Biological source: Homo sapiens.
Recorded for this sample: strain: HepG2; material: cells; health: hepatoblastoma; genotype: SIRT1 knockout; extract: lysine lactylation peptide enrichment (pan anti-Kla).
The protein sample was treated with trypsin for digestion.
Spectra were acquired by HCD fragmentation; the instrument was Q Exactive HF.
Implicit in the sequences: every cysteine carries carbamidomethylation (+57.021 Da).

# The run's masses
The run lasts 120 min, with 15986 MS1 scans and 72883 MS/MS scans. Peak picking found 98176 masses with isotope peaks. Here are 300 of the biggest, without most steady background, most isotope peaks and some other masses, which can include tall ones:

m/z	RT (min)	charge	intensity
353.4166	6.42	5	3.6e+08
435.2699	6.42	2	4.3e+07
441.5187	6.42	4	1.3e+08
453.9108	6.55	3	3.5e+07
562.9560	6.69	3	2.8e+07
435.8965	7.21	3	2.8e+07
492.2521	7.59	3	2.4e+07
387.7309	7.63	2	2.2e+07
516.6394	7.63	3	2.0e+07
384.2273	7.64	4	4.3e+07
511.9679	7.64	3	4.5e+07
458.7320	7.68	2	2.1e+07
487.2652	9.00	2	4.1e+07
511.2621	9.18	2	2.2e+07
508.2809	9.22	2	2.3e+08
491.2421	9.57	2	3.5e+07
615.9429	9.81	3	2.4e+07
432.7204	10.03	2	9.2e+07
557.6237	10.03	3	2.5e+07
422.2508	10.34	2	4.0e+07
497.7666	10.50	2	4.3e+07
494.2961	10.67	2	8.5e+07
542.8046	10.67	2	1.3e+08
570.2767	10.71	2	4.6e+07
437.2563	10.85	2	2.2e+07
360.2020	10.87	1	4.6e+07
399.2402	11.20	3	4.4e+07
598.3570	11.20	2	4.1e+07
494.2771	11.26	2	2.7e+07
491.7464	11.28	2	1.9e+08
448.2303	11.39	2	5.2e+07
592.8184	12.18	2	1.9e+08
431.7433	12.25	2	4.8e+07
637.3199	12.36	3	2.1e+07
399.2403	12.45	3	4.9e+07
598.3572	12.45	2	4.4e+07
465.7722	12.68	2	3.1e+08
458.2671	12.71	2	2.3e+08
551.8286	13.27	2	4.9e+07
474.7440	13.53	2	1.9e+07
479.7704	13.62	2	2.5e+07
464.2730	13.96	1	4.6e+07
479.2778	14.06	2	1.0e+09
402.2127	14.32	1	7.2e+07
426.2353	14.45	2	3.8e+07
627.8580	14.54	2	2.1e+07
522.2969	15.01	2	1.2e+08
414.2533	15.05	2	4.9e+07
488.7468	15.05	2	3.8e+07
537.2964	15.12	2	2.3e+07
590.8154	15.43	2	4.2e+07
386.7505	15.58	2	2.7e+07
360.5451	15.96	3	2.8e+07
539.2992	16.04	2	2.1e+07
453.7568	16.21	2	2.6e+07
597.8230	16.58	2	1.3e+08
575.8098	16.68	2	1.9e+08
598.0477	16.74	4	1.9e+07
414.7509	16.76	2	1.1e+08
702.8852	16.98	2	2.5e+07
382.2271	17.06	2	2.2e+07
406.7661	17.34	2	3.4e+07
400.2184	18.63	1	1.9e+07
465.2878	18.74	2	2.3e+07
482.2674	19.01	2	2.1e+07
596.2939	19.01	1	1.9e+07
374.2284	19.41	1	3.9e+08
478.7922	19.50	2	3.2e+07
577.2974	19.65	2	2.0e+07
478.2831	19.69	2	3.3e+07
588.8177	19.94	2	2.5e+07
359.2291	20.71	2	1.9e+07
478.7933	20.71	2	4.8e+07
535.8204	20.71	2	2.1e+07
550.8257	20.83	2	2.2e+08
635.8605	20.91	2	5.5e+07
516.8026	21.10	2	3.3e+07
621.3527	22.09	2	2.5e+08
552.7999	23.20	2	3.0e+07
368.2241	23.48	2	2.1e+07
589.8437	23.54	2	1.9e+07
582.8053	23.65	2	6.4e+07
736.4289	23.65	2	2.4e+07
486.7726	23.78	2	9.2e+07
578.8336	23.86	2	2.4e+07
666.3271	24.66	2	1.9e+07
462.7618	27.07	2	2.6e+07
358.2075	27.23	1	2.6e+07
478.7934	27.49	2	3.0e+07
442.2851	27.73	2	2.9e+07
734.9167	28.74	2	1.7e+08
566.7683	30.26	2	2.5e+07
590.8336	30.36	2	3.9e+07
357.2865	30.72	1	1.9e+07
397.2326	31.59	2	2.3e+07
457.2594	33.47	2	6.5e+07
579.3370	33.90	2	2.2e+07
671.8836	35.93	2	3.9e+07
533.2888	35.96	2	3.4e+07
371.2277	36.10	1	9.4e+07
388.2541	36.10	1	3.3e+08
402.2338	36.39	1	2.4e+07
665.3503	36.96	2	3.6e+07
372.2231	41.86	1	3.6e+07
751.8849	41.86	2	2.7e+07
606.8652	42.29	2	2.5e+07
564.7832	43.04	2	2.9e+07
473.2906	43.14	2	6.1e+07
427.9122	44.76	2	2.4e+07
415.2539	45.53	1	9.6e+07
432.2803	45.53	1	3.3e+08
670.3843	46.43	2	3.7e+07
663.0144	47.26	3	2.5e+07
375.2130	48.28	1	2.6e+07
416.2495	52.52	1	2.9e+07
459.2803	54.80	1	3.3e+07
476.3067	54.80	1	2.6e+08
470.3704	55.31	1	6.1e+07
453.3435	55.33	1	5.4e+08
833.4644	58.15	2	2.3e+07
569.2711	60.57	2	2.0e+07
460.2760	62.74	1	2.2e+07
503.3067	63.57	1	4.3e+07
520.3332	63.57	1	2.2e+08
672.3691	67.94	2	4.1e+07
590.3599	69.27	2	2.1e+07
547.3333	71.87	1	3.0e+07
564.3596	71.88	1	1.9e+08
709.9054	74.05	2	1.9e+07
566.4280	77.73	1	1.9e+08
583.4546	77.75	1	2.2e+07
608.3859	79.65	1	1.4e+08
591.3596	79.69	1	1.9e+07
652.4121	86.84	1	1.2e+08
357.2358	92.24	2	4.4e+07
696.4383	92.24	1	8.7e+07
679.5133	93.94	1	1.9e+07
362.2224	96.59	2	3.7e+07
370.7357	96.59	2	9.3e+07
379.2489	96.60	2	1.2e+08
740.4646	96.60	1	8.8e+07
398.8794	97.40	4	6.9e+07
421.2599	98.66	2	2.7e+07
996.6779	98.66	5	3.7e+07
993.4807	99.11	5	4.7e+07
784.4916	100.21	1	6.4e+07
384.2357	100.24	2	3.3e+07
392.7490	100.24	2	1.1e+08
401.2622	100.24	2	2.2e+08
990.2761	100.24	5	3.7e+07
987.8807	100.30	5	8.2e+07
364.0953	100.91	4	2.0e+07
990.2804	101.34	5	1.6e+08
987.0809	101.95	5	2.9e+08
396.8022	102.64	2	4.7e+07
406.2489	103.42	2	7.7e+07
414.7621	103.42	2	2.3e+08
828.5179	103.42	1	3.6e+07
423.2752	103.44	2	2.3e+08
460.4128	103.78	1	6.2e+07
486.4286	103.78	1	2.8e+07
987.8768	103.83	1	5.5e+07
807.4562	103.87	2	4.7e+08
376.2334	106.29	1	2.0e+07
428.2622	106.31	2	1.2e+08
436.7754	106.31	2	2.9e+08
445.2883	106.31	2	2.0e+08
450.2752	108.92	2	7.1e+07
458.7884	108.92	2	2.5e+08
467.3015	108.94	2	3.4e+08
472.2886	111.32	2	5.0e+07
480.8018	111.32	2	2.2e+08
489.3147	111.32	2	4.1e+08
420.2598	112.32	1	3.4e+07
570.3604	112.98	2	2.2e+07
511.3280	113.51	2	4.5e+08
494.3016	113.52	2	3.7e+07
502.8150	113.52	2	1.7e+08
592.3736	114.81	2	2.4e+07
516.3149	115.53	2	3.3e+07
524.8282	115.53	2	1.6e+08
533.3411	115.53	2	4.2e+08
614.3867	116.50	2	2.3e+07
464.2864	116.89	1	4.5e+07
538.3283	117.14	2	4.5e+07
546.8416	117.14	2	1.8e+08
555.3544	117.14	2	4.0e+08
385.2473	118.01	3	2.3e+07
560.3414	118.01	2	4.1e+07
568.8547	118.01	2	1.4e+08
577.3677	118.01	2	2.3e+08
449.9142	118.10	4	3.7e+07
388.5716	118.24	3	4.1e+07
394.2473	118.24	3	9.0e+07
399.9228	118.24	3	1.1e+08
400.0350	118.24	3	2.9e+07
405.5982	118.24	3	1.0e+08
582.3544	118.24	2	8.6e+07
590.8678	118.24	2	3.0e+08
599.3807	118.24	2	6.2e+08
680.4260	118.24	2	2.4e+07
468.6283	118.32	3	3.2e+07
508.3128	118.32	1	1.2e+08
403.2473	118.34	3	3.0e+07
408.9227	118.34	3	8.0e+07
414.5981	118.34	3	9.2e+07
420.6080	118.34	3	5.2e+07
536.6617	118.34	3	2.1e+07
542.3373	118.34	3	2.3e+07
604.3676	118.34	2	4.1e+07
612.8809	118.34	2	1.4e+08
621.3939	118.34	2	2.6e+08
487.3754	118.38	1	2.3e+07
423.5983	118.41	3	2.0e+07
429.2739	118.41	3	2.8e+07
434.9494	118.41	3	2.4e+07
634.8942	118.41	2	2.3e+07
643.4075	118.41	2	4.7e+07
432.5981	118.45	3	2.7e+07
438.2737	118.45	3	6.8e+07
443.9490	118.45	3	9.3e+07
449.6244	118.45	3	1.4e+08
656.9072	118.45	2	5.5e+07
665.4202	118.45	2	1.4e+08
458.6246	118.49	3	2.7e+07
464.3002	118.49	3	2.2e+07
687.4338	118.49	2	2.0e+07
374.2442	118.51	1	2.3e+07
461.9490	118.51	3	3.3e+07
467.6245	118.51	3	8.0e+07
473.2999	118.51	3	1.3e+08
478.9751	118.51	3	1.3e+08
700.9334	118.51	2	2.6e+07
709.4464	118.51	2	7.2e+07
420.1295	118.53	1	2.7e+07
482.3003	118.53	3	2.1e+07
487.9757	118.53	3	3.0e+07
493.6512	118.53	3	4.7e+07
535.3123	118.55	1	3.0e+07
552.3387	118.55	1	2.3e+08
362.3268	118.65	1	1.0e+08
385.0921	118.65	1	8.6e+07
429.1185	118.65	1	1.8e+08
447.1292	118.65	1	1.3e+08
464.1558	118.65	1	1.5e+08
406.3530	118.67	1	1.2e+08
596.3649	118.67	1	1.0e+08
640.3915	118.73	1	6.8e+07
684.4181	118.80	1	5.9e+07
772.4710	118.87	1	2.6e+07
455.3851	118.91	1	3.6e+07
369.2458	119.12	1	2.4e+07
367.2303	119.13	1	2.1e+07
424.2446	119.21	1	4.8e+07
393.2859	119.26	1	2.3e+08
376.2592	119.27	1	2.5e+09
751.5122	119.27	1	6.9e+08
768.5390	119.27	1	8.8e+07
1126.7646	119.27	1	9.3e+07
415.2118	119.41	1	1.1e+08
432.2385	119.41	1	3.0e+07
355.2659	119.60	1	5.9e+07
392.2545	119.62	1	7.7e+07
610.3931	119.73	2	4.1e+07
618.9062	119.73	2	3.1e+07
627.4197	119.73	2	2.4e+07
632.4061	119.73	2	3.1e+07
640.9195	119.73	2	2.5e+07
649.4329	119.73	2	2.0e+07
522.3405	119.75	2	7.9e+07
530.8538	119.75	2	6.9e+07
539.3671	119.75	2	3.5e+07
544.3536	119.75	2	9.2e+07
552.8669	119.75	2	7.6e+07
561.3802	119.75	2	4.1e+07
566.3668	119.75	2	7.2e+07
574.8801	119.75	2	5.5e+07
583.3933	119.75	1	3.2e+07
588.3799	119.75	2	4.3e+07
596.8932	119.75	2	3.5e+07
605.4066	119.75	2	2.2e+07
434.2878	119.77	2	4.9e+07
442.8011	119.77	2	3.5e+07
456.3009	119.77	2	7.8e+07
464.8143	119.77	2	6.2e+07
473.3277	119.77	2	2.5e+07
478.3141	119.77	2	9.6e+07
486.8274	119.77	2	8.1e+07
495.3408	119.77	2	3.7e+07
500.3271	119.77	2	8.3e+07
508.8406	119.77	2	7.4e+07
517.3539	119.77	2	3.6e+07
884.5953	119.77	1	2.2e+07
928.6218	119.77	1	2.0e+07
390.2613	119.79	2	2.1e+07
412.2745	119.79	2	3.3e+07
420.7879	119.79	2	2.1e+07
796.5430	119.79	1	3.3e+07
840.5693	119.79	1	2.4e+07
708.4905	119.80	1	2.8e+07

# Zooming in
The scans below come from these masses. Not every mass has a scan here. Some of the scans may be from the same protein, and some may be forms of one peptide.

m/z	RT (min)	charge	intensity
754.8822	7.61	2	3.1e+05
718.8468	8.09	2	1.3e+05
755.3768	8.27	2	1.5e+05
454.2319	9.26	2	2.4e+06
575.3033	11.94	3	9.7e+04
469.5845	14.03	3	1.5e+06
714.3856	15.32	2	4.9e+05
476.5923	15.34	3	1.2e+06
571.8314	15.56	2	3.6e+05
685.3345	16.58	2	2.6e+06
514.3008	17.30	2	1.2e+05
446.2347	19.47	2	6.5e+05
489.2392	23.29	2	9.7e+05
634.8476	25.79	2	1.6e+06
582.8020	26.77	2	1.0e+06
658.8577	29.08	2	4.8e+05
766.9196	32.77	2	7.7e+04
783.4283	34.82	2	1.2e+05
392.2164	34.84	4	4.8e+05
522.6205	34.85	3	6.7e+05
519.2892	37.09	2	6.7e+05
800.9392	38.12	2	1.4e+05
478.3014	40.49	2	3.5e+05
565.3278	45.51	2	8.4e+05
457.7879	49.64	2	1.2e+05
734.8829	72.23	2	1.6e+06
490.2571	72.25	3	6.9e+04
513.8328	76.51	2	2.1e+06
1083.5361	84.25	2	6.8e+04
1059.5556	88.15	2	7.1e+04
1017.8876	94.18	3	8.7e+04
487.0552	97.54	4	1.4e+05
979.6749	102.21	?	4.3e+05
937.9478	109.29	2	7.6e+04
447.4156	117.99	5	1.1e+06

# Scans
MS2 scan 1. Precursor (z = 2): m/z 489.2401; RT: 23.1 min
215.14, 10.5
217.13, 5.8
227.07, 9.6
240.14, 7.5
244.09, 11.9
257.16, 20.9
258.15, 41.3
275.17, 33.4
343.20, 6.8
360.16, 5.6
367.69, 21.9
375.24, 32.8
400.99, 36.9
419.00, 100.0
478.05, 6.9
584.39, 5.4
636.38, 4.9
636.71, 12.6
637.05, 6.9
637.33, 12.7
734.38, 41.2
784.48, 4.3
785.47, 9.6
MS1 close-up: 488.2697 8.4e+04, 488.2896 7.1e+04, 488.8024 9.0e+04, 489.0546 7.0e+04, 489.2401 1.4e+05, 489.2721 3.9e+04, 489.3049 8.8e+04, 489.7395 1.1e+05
Candidates, best first:
* DQPFDK(+72.02)R (90%)
Protein: Chromodomain Y-like protein (CDYL, Q9Y232)
Labelled peaks:
  227.07 b2-NH3
  244.09 b2
  360.16 internal PFD
  367.69 y5²⁺
  375.24 y2
  637.33 y4
  734.38 y5

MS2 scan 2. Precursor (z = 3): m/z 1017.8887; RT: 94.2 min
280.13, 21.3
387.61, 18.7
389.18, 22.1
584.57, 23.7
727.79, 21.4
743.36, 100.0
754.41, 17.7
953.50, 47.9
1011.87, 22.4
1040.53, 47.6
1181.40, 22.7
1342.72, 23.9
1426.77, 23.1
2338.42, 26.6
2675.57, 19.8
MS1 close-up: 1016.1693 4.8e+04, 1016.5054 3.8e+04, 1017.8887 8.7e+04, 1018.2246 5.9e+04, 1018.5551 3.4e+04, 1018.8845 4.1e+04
Candidates, best first:
* QAPAPTVIRDPPSITPAVK(+72.02)SPLPGPSEEK (35%)
Protein: Chromatin assembly factor 1 subunit B (CHAF1B, Q13112), if the peptide is right
Labelled peaks:
  280.13 b3-NH3
  743.36 y7
  953.50 y9
  1011.87 parent-H2O³⁺
  1040.53 y10
  1342.72 y25²⁺
  1426.77 y27²⁺

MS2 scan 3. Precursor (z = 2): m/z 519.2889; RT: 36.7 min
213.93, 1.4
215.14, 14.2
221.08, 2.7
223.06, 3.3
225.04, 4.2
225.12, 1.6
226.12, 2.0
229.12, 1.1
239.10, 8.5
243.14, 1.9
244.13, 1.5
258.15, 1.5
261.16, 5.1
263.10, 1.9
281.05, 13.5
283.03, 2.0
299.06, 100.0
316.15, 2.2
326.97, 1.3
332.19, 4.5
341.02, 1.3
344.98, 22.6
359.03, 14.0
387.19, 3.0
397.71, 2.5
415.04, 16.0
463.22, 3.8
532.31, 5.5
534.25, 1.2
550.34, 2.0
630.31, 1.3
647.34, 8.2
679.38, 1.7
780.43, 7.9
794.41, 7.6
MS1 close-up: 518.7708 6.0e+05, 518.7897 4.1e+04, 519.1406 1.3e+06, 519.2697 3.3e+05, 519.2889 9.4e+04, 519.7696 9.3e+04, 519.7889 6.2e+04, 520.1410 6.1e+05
Candidates, best first:
* GK(+72.02)TEYLVR (35%)
Protein: Chromodomain Y-like protein (CDYL, Q9Y232), if the peptide is right
Labelled peaks:
  258.15 b2
  550.34 y4
  679.38 y5
  780.43 y6

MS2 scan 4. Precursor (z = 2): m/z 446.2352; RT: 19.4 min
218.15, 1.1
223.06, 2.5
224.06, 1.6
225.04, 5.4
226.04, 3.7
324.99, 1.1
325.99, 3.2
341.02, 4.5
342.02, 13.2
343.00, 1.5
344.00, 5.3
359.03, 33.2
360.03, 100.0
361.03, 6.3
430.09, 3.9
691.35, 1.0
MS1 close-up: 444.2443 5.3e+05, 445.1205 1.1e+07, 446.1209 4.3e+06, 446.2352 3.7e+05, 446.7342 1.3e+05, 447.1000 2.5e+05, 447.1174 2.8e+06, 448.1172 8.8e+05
Candidates, best first:
* K(+72.02)NMDLAK (40%)
Protein: Chromodomain Y-like protein (CDYL, Q9Y232), if the peptide is right
Labelled peaks:
  218.15 y2
  691.35 y6

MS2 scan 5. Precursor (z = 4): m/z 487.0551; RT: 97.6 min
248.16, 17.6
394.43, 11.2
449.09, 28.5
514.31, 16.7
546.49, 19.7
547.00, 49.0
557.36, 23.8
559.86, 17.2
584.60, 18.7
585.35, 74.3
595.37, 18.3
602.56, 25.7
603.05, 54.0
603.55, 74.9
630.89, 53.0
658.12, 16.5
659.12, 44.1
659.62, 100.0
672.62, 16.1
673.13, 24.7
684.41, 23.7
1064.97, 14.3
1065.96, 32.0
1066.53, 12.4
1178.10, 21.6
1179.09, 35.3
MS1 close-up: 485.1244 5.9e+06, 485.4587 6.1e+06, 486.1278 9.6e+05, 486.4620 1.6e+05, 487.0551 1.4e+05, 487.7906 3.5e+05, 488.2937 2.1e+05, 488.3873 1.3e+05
Candidates, best first:
* IRPFAVAAVLRNIKFTK as its M+1 isotope (90%)
Protein: Phenylalanine--tRNA ligase beta subunit (FARSB, Q9NSD9)
Labelled peaks:
  248.16 y2
  514.31 b4
  557.36 a5
  559.86 y9²⁺
  585.35 b5
  595.37 y10²⁺
  630.89 y11²⁺
  684.41 b6

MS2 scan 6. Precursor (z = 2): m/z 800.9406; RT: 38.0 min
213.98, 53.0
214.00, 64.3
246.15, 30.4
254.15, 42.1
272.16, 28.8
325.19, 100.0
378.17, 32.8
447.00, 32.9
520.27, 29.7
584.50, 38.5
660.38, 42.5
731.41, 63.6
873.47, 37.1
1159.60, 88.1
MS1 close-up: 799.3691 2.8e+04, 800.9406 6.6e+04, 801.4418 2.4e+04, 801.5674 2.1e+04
Candidates, best first:
* ALSAVSAQAAAAQK(+72.02)NK (35%)
Protein: Transcription initiation factor TFIID subunit 4 (TAF4, O00268), if the peptide is right
Labelled peaks:
  254.15 b3-H2O
  272.16 b3
  325.19 b4-H2O
  660.38 y5
  731.41 y6
  873.47 y8
  1159.60 y11

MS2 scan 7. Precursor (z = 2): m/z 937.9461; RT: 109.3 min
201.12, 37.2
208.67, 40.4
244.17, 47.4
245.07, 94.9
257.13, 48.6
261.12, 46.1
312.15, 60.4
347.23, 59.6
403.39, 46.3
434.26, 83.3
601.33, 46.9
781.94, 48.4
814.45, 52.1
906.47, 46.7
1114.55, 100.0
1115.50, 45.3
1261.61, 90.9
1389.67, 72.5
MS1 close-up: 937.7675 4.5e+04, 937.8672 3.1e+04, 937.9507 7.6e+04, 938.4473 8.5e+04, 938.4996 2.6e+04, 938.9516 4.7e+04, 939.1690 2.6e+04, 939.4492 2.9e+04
Candidates, best first:
* EDIQQFFEEFQSK(+72.02)K (30%)
* EDIQQFFEEFQSKK(+72.02) (5%)
Positional isomers that this scan does not fully resolve.
Protein: Putative E3 ubiquitin-protein ligase UBR7 (UBR7, Q8N806), if the peptide is right
Labelled peaks under the best match:
  245.07 b2
  257.13 internal QQ
  347.23 y2
  434.26 y3
  1114.55 y8
  1261.61 y9
  1389.67 y10

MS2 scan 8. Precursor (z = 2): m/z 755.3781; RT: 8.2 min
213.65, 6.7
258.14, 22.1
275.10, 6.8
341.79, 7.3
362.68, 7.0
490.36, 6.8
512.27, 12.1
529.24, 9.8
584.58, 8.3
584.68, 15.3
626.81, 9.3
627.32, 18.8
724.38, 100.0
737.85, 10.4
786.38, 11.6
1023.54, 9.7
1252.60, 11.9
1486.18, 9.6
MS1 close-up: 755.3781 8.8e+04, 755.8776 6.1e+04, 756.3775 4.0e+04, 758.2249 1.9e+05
Candidates, best first:
* GK(+72.02)GGN(+0.98)GGGKPPSGPNR (40%)
Protein: Cohesin subunit SA-2 (STAG2, Q8N3U4), if the peptide is right
Labelled peaks:
  258.14 b2
  512.27 y11²⁺
  626.81 y14²⁺
  627.32 y6
  724.38 y7
  786.38 b9
  1023.54 y11
  1252.60 y14

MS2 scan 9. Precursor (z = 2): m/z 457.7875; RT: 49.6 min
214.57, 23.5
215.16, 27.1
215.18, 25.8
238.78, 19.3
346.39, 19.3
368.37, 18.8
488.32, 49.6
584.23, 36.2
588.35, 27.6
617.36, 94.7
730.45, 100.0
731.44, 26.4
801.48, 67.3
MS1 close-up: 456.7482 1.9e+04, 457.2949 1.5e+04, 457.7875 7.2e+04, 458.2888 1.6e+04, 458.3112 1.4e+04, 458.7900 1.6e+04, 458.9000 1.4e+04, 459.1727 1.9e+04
Candidates, best first:
* IALEK(+72.02)LR (75%)
* IAIEK(+72.02)IR (5%)
* LALEK(+72.02)IR (5%)
I/L variants: identical fragment masses.
Protein: TBC1 domain family member 13 (TBC1D13, Q9NVG8) (or a close relative)
Labelled peaks under the best match:
  488.32 y3
  617.36 y4
  730.45 y5
  801.48 y6

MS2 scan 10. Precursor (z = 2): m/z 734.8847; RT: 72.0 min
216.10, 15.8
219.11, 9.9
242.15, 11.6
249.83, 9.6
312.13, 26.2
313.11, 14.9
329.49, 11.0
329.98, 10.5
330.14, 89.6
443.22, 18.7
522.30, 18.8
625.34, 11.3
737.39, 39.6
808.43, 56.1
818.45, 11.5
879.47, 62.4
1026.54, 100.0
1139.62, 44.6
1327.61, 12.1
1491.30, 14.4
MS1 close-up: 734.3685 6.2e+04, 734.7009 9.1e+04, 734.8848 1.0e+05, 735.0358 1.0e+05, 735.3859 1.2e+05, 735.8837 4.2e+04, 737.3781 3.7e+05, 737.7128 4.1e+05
Candidates, best first:
* NSQLFAASQK(+72.02)FR (90%)
Protein: Chromodomain Y-like protein (CDYL, Q9Y232)
Labelled peaks:
  216.10 internal SQ
  242.15 internal QL
  312.13 b3-H2O
  313.11 b3-NH3
  330.14 b3
  443.22 b4
  522.30 y3
  625.34 y10-H2O²⁺
  737.39 y5
  808.43 y6
  879.47 y7
  1026.54 y8
  1139.62 y9

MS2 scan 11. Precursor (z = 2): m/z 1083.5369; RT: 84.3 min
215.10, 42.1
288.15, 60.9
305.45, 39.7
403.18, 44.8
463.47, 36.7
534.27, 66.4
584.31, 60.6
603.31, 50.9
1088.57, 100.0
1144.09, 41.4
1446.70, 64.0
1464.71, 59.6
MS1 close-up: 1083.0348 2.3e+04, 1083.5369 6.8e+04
Candidates, best first:
* SK(+72.02)DSLVQSCPGSLSLCAGVK as its M+1 isotope (40%)
Protein: Serine/arginine repetitive matrix protein 2 (SRRM2, Q9UQ35), if the peptide is right
Labelled peaks:
  288.15 b2
  403.18 b3
  534.27 y5
  603.31 b5
  1088.57 y11
  1446.70 y14-NH3

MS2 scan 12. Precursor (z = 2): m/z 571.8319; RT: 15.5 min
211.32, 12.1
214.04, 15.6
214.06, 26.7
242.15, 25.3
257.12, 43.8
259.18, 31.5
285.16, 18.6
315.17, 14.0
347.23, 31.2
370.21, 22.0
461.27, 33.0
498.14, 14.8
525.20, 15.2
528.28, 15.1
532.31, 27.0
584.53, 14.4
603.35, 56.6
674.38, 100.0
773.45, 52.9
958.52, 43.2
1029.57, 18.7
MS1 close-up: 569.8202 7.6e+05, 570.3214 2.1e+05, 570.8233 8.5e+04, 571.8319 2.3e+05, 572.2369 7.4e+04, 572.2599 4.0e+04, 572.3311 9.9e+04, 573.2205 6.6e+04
Candidates, best first:
* IAGQVAAANK(+72.02)K (70%)
Protein: Small ribosomal subunit protein eS19 (RPS19, P39019), if the peptide is right
Labelled peaks:
  242.15 b3
  257.12 internal AGQ
  285.16 internal GQV
  315.17 internal NK(+72.02)
  347.23 y2
  370.21 b4
  461.27 y3
  532.31 y4
  603.35 y5
  674.38 y6
  773.45 y7
  958.52 y9
  1029.57 y10

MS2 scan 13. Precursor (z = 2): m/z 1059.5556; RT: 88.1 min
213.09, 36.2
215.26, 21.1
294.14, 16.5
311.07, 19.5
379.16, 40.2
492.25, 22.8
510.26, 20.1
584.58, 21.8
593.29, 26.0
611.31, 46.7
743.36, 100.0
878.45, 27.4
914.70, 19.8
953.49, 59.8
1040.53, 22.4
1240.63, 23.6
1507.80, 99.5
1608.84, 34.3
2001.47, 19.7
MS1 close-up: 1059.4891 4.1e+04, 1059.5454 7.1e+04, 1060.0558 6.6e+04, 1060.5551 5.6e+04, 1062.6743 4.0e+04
Candidates, best first:
* DPPSITPAVK(+72.02)SPLPGPSEEK (40%)
Protein: Chromatin assembly factor 1 subunit B (CHAF1B, Q13112), if the peptide is right
Labelled peaks:
  213.09 b2
  379.16 b4-H2O
  492.25 b5-H2O
  510.26 b5
  593.29 b6-H2O
  611.31 b6
  743.36 y7
  953.49 y9
  1040.53 y10
  1240.63 y11
  1507.80 y14
  1608.84 y15

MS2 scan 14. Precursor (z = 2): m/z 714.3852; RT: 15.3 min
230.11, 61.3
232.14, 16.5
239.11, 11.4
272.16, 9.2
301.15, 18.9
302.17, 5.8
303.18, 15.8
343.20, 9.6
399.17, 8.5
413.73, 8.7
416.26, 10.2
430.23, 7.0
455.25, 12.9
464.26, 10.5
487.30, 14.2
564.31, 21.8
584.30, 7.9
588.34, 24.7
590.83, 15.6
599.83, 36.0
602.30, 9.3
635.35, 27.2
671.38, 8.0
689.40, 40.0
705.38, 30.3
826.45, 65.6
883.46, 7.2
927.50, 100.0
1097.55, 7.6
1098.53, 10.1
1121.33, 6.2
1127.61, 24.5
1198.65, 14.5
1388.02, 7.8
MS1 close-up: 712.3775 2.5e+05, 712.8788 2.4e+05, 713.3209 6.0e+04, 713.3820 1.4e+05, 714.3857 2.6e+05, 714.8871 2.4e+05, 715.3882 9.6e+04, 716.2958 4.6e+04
Candidates, best first:
* SAAAK(+72.02)THTTALAGR (75%)
Protein: Serine/arginine repetitive matrix protein 2 (SRRM2, Q9UQ35), if the peptide is right
Labelled peaks:
  230.11 b3
  232.14 y2
  239.11 internal TH
  272.16 internal AK(+72.02)
  301.15 b4
  302.17 internal K(+72.02)T
  303.18 y3
  343.20 internal AAK(+72.02)
  413.73 y8²⁺
  416.26 y4
  455.25 y9-H2O²⁺
  464.26 y9²⁺
  487.30 y5
  564.31 y10²⁺
  584.30 b6-H2O
  588.34 y6
  590.83 y11-H2O²⁺
  599.83 y11²⁺
  635.35 y12²⁺
  671.38 y7-H2O
  689.40 y7
  705.38 parent-H2O²⁺
  826.45 y8
  927.50 y9
  1127.61 y10
  1198.65 y11

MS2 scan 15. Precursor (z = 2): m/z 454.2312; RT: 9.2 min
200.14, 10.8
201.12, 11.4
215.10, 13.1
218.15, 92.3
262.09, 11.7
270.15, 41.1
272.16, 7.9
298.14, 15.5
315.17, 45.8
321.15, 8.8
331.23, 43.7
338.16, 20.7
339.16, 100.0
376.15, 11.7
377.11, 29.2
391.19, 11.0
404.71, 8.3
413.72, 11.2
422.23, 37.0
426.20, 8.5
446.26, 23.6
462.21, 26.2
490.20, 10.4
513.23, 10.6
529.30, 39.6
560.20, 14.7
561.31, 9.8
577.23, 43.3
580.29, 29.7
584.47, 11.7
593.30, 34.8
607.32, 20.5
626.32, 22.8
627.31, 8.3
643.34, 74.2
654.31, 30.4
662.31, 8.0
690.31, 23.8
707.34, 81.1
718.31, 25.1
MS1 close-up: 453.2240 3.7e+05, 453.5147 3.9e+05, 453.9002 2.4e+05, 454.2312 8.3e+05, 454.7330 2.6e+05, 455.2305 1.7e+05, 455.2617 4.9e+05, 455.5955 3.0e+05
Candidates, best first:
* K(+72.02)NM(+15.99)DLAK (90%)
Protein: Chromodomain Y-like protein (CDYL, Q9Y232)
Labelled peaks:
  200.14 y2-H2O
  201.12 y2-NH3
  218.15 y2
  262.09 internal NM(+15.99)
  298.14 b2-NH3
  315.17 b2
  331.23 y3
  376.15 internal M(+15.99)DL
  377.11 internal NM(+15.99)D
  422.23 parent-CH4SO²⁺
  446.26 y4
  462.21 b3
  490.20 internal NM(+15.99)DL
  513.23 b4-CH4SO
  529.30 y5-CH4SO
  560.20 b4-NH3
  577.23 b4
  593.30 y5
  626.32 b5-CH4SO
  643.34 y6-CH4SO
  662.31 a5
  690.31 b5
  707.34 y6

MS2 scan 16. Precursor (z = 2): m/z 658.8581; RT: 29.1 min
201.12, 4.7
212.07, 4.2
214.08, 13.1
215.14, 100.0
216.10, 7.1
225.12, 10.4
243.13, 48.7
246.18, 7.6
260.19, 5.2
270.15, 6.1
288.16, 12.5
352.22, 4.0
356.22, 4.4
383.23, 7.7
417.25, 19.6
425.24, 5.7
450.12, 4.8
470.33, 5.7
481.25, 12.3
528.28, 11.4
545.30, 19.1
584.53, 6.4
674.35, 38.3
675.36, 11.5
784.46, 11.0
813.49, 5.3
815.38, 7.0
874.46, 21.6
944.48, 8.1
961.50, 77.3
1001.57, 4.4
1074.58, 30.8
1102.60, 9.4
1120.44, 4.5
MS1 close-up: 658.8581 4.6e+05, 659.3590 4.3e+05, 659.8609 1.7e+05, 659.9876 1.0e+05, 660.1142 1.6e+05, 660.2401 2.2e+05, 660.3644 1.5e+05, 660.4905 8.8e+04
Candidates, best first:
* EIISK(+72.02)EQGNVK (75%)
Protein: Phenylalanine--tRNA ligase beta subunit (FARSB, Q9NSD9), if the peptide is right
Labelled peaks:
  201.12 internal IS
  215.14 a2
  225.12 b2-H2O
  243.13 b2
  246.18 y2
  270.15 internal SK(+72.02)-H2O
  288.16 internal SK(+72.02)
  356.22 b3
  417.25 y4
  425.24 b4-H2O
  481.25 y8²⁺
  528.28 y5-NH3
  545.30 y5
  674.35 y6
  874.46 y7
  944.48 y8-NH3
  961.50 y8
  1074.58 y9

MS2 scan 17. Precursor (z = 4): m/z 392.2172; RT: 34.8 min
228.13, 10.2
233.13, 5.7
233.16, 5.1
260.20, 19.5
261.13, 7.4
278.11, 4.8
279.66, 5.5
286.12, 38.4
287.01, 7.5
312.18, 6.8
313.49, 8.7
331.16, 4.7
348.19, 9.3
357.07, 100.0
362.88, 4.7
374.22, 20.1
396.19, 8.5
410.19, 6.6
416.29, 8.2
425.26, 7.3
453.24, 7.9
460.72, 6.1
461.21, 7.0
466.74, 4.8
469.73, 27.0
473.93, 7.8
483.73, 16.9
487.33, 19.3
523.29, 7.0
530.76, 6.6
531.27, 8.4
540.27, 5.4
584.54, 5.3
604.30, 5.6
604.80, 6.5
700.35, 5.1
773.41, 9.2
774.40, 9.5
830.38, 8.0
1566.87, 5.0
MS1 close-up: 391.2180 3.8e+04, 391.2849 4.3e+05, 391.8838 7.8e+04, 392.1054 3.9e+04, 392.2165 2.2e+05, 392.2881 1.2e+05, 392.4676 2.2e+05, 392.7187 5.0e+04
Candidates, best first:
* FK(+72.02)THNEHLAGVLK (85%)
Protein: Transcription initiation factor IIE subunit beta (GTF2E2, P29084)
Labelled peaks:
  228.13 internal AGV
  260.20 y2
  331.16 b2-NH3
  348.19 b2
  416.29 y4
  483.73 b7²⁺
  487.33 y5
  531.27 b8-H2O²⁺
  540.27 b8²⁺
  604.30 b10²⁺
  604.80 b10²⁺ iso1
  700.35 b5

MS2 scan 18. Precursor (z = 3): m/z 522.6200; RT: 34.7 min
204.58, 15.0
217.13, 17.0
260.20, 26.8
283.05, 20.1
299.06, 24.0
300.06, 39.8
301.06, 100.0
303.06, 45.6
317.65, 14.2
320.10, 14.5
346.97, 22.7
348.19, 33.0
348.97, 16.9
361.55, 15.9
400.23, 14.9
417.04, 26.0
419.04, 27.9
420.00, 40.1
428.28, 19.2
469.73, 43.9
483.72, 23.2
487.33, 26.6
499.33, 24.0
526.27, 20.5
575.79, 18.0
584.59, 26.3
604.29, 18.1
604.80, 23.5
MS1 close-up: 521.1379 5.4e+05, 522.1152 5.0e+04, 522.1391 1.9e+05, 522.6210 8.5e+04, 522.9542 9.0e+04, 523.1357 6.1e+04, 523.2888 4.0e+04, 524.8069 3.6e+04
The same neutral mass as scan 17, at another charge and at about the same time. Recurring here: that scan's b2, b7²⁺, b10²⁺, y2 and y5.
Candidates, best first:
* FK(+72.02)THNEHLAGVLK (85%)
Protein: Transcription initiation factor IIE subunit beta (GTF2E2, P29084)
Labelled peaks:
  260.20 y2
  348.19 b2
  483.72 b7²⁺
  487.33 y5
  575.79 b9²⁺
  604.29 b10²⁺
  604.80 b10²⁺ iso1

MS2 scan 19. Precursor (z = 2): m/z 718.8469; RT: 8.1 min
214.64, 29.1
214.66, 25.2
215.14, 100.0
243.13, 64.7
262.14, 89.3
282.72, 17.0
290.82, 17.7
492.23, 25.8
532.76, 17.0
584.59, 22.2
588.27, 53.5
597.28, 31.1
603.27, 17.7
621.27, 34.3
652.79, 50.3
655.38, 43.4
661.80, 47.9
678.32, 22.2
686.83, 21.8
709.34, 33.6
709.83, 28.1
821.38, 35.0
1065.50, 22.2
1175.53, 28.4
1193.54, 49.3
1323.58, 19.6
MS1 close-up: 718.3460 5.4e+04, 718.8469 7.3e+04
Candidates, best first:
* IEEDKK(+72.02)ETEDK as its M+1 isotope (70%)
Protein: Histone deacetylase 2 (HDAC2, Q92769), if the peptide is right
Labelled peaks:
  215.14 a2
  243.13 b2
  262.14 y2
  492.23 y4
  532.76 y8²⁺
  588.27 y9-H2O²⁺
  597.28 y9²⁺
  603.27 y5-H2O
  621.27 y5
  652.79 y10-H2O²⁺
  661.80 y10²⁺
  709.34 parent-H2O²⁺
  709.83 parent-NH3²⁺
  821.38 y6
  1175.53 y9-H2O
  1193.54 y9

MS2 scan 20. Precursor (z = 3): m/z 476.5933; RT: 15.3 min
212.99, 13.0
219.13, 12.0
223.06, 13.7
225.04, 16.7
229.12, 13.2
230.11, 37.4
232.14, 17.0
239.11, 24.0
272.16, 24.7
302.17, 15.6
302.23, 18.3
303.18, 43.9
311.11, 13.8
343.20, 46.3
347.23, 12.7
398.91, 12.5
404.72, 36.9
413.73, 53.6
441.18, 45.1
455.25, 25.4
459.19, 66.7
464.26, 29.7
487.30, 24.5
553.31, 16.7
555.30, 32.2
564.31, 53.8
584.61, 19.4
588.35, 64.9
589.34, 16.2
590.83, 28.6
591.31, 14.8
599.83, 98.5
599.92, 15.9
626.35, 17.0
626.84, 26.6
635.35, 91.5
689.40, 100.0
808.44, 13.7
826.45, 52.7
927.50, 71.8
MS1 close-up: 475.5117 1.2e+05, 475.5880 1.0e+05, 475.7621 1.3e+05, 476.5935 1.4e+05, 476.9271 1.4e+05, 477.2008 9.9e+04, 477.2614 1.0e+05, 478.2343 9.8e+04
Candidates, best first:
* SAAAK(+72.02)THTTALAGR (75%)
Protein: Serine/arginine repetitive matrix protein 2 (SRRM2, Q9UQ35), if the peptide is right
Labelled peaks:
  230.11 b3
  232.14 y2
  239.11 internal TH
  272.16 internal AK(+72.02)
  302.17 internal K(+72.02)T
  303.18 y3
  343.20 internal AAK(+72.02)
  404.72 y8-H2O²⁺
  413.73 y8²⁺
  455.25 y9-H2O²⁺
  464.26 y9²⁺
  487.30 y5
  555.30 y10-H2O²⁺
  564.31 y10²⁺
  588.35 y6
  590.83 y11-H2O²⁺
  591.31 y11-NH3²⁺
  599.83 y11²⁺
  626.35 y12-H2O²⁺
  626.84 y12-NH3²⁺
  635.35 y12²⁺
  689.40 y7
  808.44 y8-H2O
  826.45 y8
  927.50 y9

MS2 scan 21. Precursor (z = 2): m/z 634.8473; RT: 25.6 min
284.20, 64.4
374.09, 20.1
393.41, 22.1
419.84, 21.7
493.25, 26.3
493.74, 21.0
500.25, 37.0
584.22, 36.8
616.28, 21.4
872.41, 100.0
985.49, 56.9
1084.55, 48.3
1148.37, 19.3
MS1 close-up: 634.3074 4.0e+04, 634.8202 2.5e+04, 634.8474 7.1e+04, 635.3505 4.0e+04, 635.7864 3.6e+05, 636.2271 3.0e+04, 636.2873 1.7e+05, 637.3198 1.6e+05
Candidates, best first:
* ALVIGK(+72.02)DHESK (40%)
Protein: Chromodomain Y-like protein (CDYL, Q9Y232), if the peptide is right
Labelled peaks:
  284.20 b3
  493.25 y8²⁺
  500.25 y4
  872.41 y7
  985.49 y8
  1084.55 y9

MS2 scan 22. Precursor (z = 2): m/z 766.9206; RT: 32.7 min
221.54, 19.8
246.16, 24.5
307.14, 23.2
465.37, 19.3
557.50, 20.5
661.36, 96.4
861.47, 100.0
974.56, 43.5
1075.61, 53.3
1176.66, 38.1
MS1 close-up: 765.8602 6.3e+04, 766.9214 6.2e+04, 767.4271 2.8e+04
Candidates, best first:
* VEQTTLK(+72.02)SQTVAR (90%)
Protein: TBC1 domain family member 13 (TBC1D13, Q9NVG8)
Labelled peaks:
  246.16 y2
  661.36 y6
  861.47 y7
  974.56 y8
  1075.61 y9
  1176.66 y10

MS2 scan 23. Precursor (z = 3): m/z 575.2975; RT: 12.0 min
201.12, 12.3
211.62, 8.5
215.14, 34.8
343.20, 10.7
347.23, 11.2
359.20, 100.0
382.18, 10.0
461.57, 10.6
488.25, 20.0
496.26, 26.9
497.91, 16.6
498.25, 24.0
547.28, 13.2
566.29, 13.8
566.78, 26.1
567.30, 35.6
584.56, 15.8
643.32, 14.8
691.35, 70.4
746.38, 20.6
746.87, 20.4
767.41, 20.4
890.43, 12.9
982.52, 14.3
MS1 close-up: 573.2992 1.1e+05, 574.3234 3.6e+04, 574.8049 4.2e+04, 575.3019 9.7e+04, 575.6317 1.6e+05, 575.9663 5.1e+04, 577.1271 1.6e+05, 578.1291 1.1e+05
Candidates, best first:
* TLQPSSQNTK(+72.02)AHPSR (90%)
Protein: Chromatin assembly factor 1 subunit B (CHAF1B, Q13112)
Labelled peaks:
  215.14 b2
  343.20 b3
  359.20 y3
  496.26 y4
  547.28 y9-NH3²⁺
  567.30 y5
  691.35 y12²⁺
  746.38 y13-H2O²⁺
  746.87 y13-NH3²⁺
  767.41 y6
  982.52 y8

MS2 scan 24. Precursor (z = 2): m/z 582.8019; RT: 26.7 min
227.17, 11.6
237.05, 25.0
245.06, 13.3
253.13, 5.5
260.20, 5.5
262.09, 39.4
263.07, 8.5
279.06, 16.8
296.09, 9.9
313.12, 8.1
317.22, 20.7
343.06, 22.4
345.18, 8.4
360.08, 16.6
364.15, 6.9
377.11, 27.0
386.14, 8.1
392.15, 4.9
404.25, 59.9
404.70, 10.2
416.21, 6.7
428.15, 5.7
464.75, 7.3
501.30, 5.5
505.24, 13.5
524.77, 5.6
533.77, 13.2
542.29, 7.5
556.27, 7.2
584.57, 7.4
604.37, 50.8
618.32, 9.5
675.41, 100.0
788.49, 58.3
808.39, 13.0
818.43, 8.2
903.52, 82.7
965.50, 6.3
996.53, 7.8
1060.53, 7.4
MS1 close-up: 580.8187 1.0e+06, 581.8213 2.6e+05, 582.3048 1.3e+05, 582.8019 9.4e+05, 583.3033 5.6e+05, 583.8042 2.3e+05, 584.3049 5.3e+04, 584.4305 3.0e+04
Candidates, best first:
* NM(+15.99)DLAK(+72.02)SGIK (90%)
Protein: Chromodomain Y-like protein (CDYL, Q9Y232)
Labelled peaks:
  245.06 b2-NH3
  260.20 y2
  262.09 b2
  263.07 internal M(+15.99)D
  313.12 b3-CH4SO
  317.22 y3
  345.18 internal K(+72.02)SG
  360.08 b3-NH3
  377.11 b3
  404.25 y4
  416.21 internal AK(+72.02)SG
  604.37 y5
  675.41 y6
  788.49 y7
  903.52 y8

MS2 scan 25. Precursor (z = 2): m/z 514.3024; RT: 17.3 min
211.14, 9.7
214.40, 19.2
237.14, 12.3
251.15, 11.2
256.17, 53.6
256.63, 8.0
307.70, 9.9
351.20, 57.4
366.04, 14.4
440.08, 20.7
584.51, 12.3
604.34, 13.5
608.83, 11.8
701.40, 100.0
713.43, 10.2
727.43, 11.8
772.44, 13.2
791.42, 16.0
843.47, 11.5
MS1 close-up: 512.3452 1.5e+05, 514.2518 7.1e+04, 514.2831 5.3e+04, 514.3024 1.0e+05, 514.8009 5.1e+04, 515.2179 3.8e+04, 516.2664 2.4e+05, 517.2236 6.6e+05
Candidates, best first: no reliable match

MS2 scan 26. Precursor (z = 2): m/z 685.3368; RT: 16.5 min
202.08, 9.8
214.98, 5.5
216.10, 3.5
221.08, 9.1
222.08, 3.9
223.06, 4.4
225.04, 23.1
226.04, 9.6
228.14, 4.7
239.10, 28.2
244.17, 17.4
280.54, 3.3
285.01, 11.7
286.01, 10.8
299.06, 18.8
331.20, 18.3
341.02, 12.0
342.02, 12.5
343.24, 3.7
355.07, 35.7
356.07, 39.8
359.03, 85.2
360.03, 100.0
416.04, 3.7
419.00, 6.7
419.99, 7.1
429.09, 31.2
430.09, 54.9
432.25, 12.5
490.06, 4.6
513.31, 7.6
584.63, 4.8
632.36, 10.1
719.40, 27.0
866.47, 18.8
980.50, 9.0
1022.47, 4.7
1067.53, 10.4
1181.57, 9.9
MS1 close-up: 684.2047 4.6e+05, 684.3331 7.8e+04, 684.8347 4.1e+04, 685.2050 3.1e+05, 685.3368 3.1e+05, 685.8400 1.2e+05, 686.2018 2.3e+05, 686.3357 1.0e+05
Candidates, best first:
* STNSNFSK(+72.02)TSPK (90%)
Protein: Chromodomain Y-like protein (CDYL, Q9Y232)
Labelled peaks:
  244.17 y2
  331.20 y3
  432.25 y4
  632.36 y5
  719.40 y6
  866.47 y7
  980.50 y8
  1067.53 y9
  1181.57 y10

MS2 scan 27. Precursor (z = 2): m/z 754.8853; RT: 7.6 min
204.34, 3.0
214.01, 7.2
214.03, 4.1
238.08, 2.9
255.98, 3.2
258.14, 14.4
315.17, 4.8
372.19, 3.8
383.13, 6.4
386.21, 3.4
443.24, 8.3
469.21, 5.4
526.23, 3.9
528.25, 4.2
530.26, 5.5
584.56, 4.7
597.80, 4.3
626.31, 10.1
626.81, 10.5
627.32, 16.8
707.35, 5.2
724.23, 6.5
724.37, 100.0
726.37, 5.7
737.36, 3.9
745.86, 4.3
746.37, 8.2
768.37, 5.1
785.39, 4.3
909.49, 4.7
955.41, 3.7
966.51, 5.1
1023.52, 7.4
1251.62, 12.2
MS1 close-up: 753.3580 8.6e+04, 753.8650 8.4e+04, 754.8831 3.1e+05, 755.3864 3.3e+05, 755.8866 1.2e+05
Candidates, best first:
* GK(+72.02)GGNGGGKPPSGPNR (75%)
Protein: Cohesin subunit SA-2 (STAG2, Q8N3U4), if the peptide is right
Labelled peaks:
  258.14 b2
  315.17 b3
  372.19 b4
  386.21 y3
  443.24 y4
  469.21 b5-NH3
  526.23 b6-NH3
  530.26 y5
  597.80 y13²⁺
  626.31 y14²⁺
  626.81 y14²⁺ iso1
  627.32 y6
  707.35 y7-NH3
  724.37 y7
  726.37 y15²⁺
  746.37 parent-NH3²⁺
  768.37 b9-NH3
  785.39 b9
  909.49 y9
  966.51 y10
  1251.62 y14

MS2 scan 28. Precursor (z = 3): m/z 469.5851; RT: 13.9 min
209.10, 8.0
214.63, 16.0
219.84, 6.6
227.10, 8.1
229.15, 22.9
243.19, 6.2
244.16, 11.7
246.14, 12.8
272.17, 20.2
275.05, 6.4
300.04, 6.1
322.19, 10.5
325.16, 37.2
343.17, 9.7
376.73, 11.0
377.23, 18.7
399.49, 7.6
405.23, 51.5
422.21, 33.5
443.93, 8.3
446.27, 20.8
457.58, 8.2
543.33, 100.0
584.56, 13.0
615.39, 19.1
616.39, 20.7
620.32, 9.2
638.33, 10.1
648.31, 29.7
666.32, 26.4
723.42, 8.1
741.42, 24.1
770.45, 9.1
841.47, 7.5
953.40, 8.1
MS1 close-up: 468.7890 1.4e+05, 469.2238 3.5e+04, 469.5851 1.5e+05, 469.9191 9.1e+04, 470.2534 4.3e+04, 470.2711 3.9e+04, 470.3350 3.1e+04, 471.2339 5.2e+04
Candidates, best first:
* EGRPPEPTPAK(+72.02)R (40%)
Protein: Serine/arginine repetitive matrix protein 2 (SRRM2, Q9UQ35), if the peptide is right
Labelled peaks:
  227.10 internal PE
  272.17 y4²⁺
  325.16 b3-H2O
  343.17 b3
  422.21 b4-H2O
  446.27 y3
  543.33 y4
  648.31 b6-H2O
  666.32 b6
  723.42 y6-H2O
  741.42 y6

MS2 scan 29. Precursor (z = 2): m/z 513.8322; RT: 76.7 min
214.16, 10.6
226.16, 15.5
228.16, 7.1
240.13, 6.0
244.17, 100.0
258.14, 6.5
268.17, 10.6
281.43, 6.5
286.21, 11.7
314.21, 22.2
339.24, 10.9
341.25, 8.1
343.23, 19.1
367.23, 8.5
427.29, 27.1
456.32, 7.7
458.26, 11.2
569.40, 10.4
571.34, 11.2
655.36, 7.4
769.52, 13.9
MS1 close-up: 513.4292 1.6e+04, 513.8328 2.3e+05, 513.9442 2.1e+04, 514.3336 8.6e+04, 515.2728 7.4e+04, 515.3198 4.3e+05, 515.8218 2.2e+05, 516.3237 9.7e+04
Candidates, best first:
* SGIK(+72.02)ILVPK (90%)
Protein: Chromodomain Y-like protein (CDYL, Q9Y232)
Labelled peaks:
  226.16 y2-H2O
  240.13 b3-H2O
  244.17 y2
  258.14 b3
  286.21 internal IK(+72.02)-CO
  314.21 internal IK(+72.02)
  343.23 y3
  427.29 internal IK(+72.02)I
  456.32 y4
  458.26 b4
  569.40 y5
  571.34 b5
  769.52 y6

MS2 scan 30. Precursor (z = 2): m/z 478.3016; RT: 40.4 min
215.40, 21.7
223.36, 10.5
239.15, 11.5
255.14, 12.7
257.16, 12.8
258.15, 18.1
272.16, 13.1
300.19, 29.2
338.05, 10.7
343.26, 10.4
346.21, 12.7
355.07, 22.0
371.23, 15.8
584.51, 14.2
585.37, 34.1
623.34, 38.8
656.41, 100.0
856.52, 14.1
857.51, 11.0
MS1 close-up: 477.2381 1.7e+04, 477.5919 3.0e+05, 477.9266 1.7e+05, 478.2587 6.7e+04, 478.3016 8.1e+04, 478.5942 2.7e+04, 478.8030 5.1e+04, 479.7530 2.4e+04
Candidates, best first:
* VK(+72.02)AIISPR (40%)
Protein: Serine/arginine repetitive matrix protein 2 (SRRM2, Q9UQ35), if the peptide is right
Labelled peaks:
  255.14 y2-NH3
  272.16 internal K(+72.02)A
  300.19 b2
  371.23 b3
  585.37 y5
  656.41 y6
  856.52 y7

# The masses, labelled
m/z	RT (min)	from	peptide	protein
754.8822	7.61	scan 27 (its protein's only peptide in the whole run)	GK(+72.02)GGNGGGKPPSGPNR (uncertain)	STAG2, if the peptide is right (rests on one peptide)
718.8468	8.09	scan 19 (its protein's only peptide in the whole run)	IEEDKK(+72.02)ETEDK as its M+1 isotope (uncertain)	HDAC2, if the peptide is right (rests on one peptide)
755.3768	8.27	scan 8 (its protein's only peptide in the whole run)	GK(+72.02)GGN(+0.98)GGGKPPSGPNR (only a guess)	STAG2, if the peptide is right (rests on one peptide)
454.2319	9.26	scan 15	K(+72.02)NM(+15.99)DLAK	CDYL
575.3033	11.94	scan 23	TLQPSSQNTK(+72.02)AHPSR	CHAF1B
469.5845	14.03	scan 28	EGRPPEPTPAK(+72.02)R (only a guess)	SRRM2, if the peptide is right
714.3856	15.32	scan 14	SAAAK(+72.02)THTTALAGR (uncertain)	SRRM2, if the peptide is right
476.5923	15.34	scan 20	SAAAK(+72.02)THTTALAGR (uncertain)	SRRM2, if the peptide is right
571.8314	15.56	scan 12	IAGQVAAANK(+72.02)K (uncertain)	RPS19, if the peptide is right
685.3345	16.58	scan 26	STNSNFSK(+72.02)TSPK	CDYL
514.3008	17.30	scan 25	not assigned	-
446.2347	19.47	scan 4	K(+72.02)NMDLAK (only a guess)	CDYL, if the peptide is right
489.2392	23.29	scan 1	DQPFDK(+72.02)R	CDYL
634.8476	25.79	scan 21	ALVIGK(+72.02)DHESK (only a guess)	CDYL, if the peptide is right
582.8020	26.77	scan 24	NM(+15.99)DLAK(+72.02)SGIK	CDYL
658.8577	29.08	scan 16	EIISK(+72.02)EQGNVK (uncertain)	FARSB, if the peptide is right
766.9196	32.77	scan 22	VEQTTLK(+72.02)SQTVAR	TBC1D13
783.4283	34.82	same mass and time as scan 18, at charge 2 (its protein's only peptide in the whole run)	FK(+72.02)THNEHLAGVLK	GTF2E2 (rests on one peptide)
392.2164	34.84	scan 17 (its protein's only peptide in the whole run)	FK(+72.02)THNEHLAGVLK	GTF2E2 (rests on one peptide)
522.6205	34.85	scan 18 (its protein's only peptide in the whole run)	FK(+72.02)THNEHLAGVLK	GTF2E2 (rests on one peptide)
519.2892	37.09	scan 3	GK(+72.02)TEYLVR (only a guess)	CDYL, if the peptide is right
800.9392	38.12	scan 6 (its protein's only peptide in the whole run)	ALSAVSAQAAAAQK(+72.02)NK (only a guess)	TAF4, if the peptide is right (rests on one peptide)
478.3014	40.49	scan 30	VK(+72.02)AIISPR (only a guess)	SRRM2, if the peptide is right
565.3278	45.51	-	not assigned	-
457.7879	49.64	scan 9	IALEK(+72.02)LR (I or L uncertain)	TBC1D13 (or a close relative)
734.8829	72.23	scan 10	NSQLFAASQK(+72.02)FR	CDYL
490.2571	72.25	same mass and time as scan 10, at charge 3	NSQLFAASQK(+72.02)FR	CDYL
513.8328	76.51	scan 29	SGIK(+72.02)ILVPK	CDYL
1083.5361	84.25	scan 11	SK(+72.02)DSLVQSCPGSLSLCAGVK as its M+1 isotope (only a guess)	SRRM2, if the peptide is right
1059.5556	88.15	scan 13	DPPSITPAVK(+72.02)SPLPGPSEEK (only a guess)	CHAF1B, if the peptide is right
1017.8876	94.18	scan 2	QAPAPTVIRDPPSITPAVK(+72.02)SPLPGPSEEK (only a guess)	CHAF1B, if the peptide is right
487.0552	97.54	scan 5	IRPFAVAAVLRNIKFTK as its M+1 isotope	FARSB
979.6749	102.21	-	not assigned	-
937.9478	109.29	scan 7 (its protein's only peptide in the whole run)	EDIQQFFEEFQSK(+72.02)K (only a guess)	UBR7, if the peptide is right (rests on one peptide)
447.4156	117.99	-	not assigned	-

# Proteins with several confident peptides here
- Scans 1, 10, 15, 24, 26 and 29: 6 peptides of Chromodomain Y-like protein (CDYL, Q9Y232). These scans cover residues 140-151, 163-174, 185-200 and 321-327 of its 598 residues. Scans 3, 4 and 21 may belong here too.
- Scans 9 and 22: 2 peptides of TBC1 domain family member 13 (TBC1D13, Q9NVG8). These scans cover residues 21-27 and 162-174 of its 400 residues. 1 of the peptides could also come from a close relative.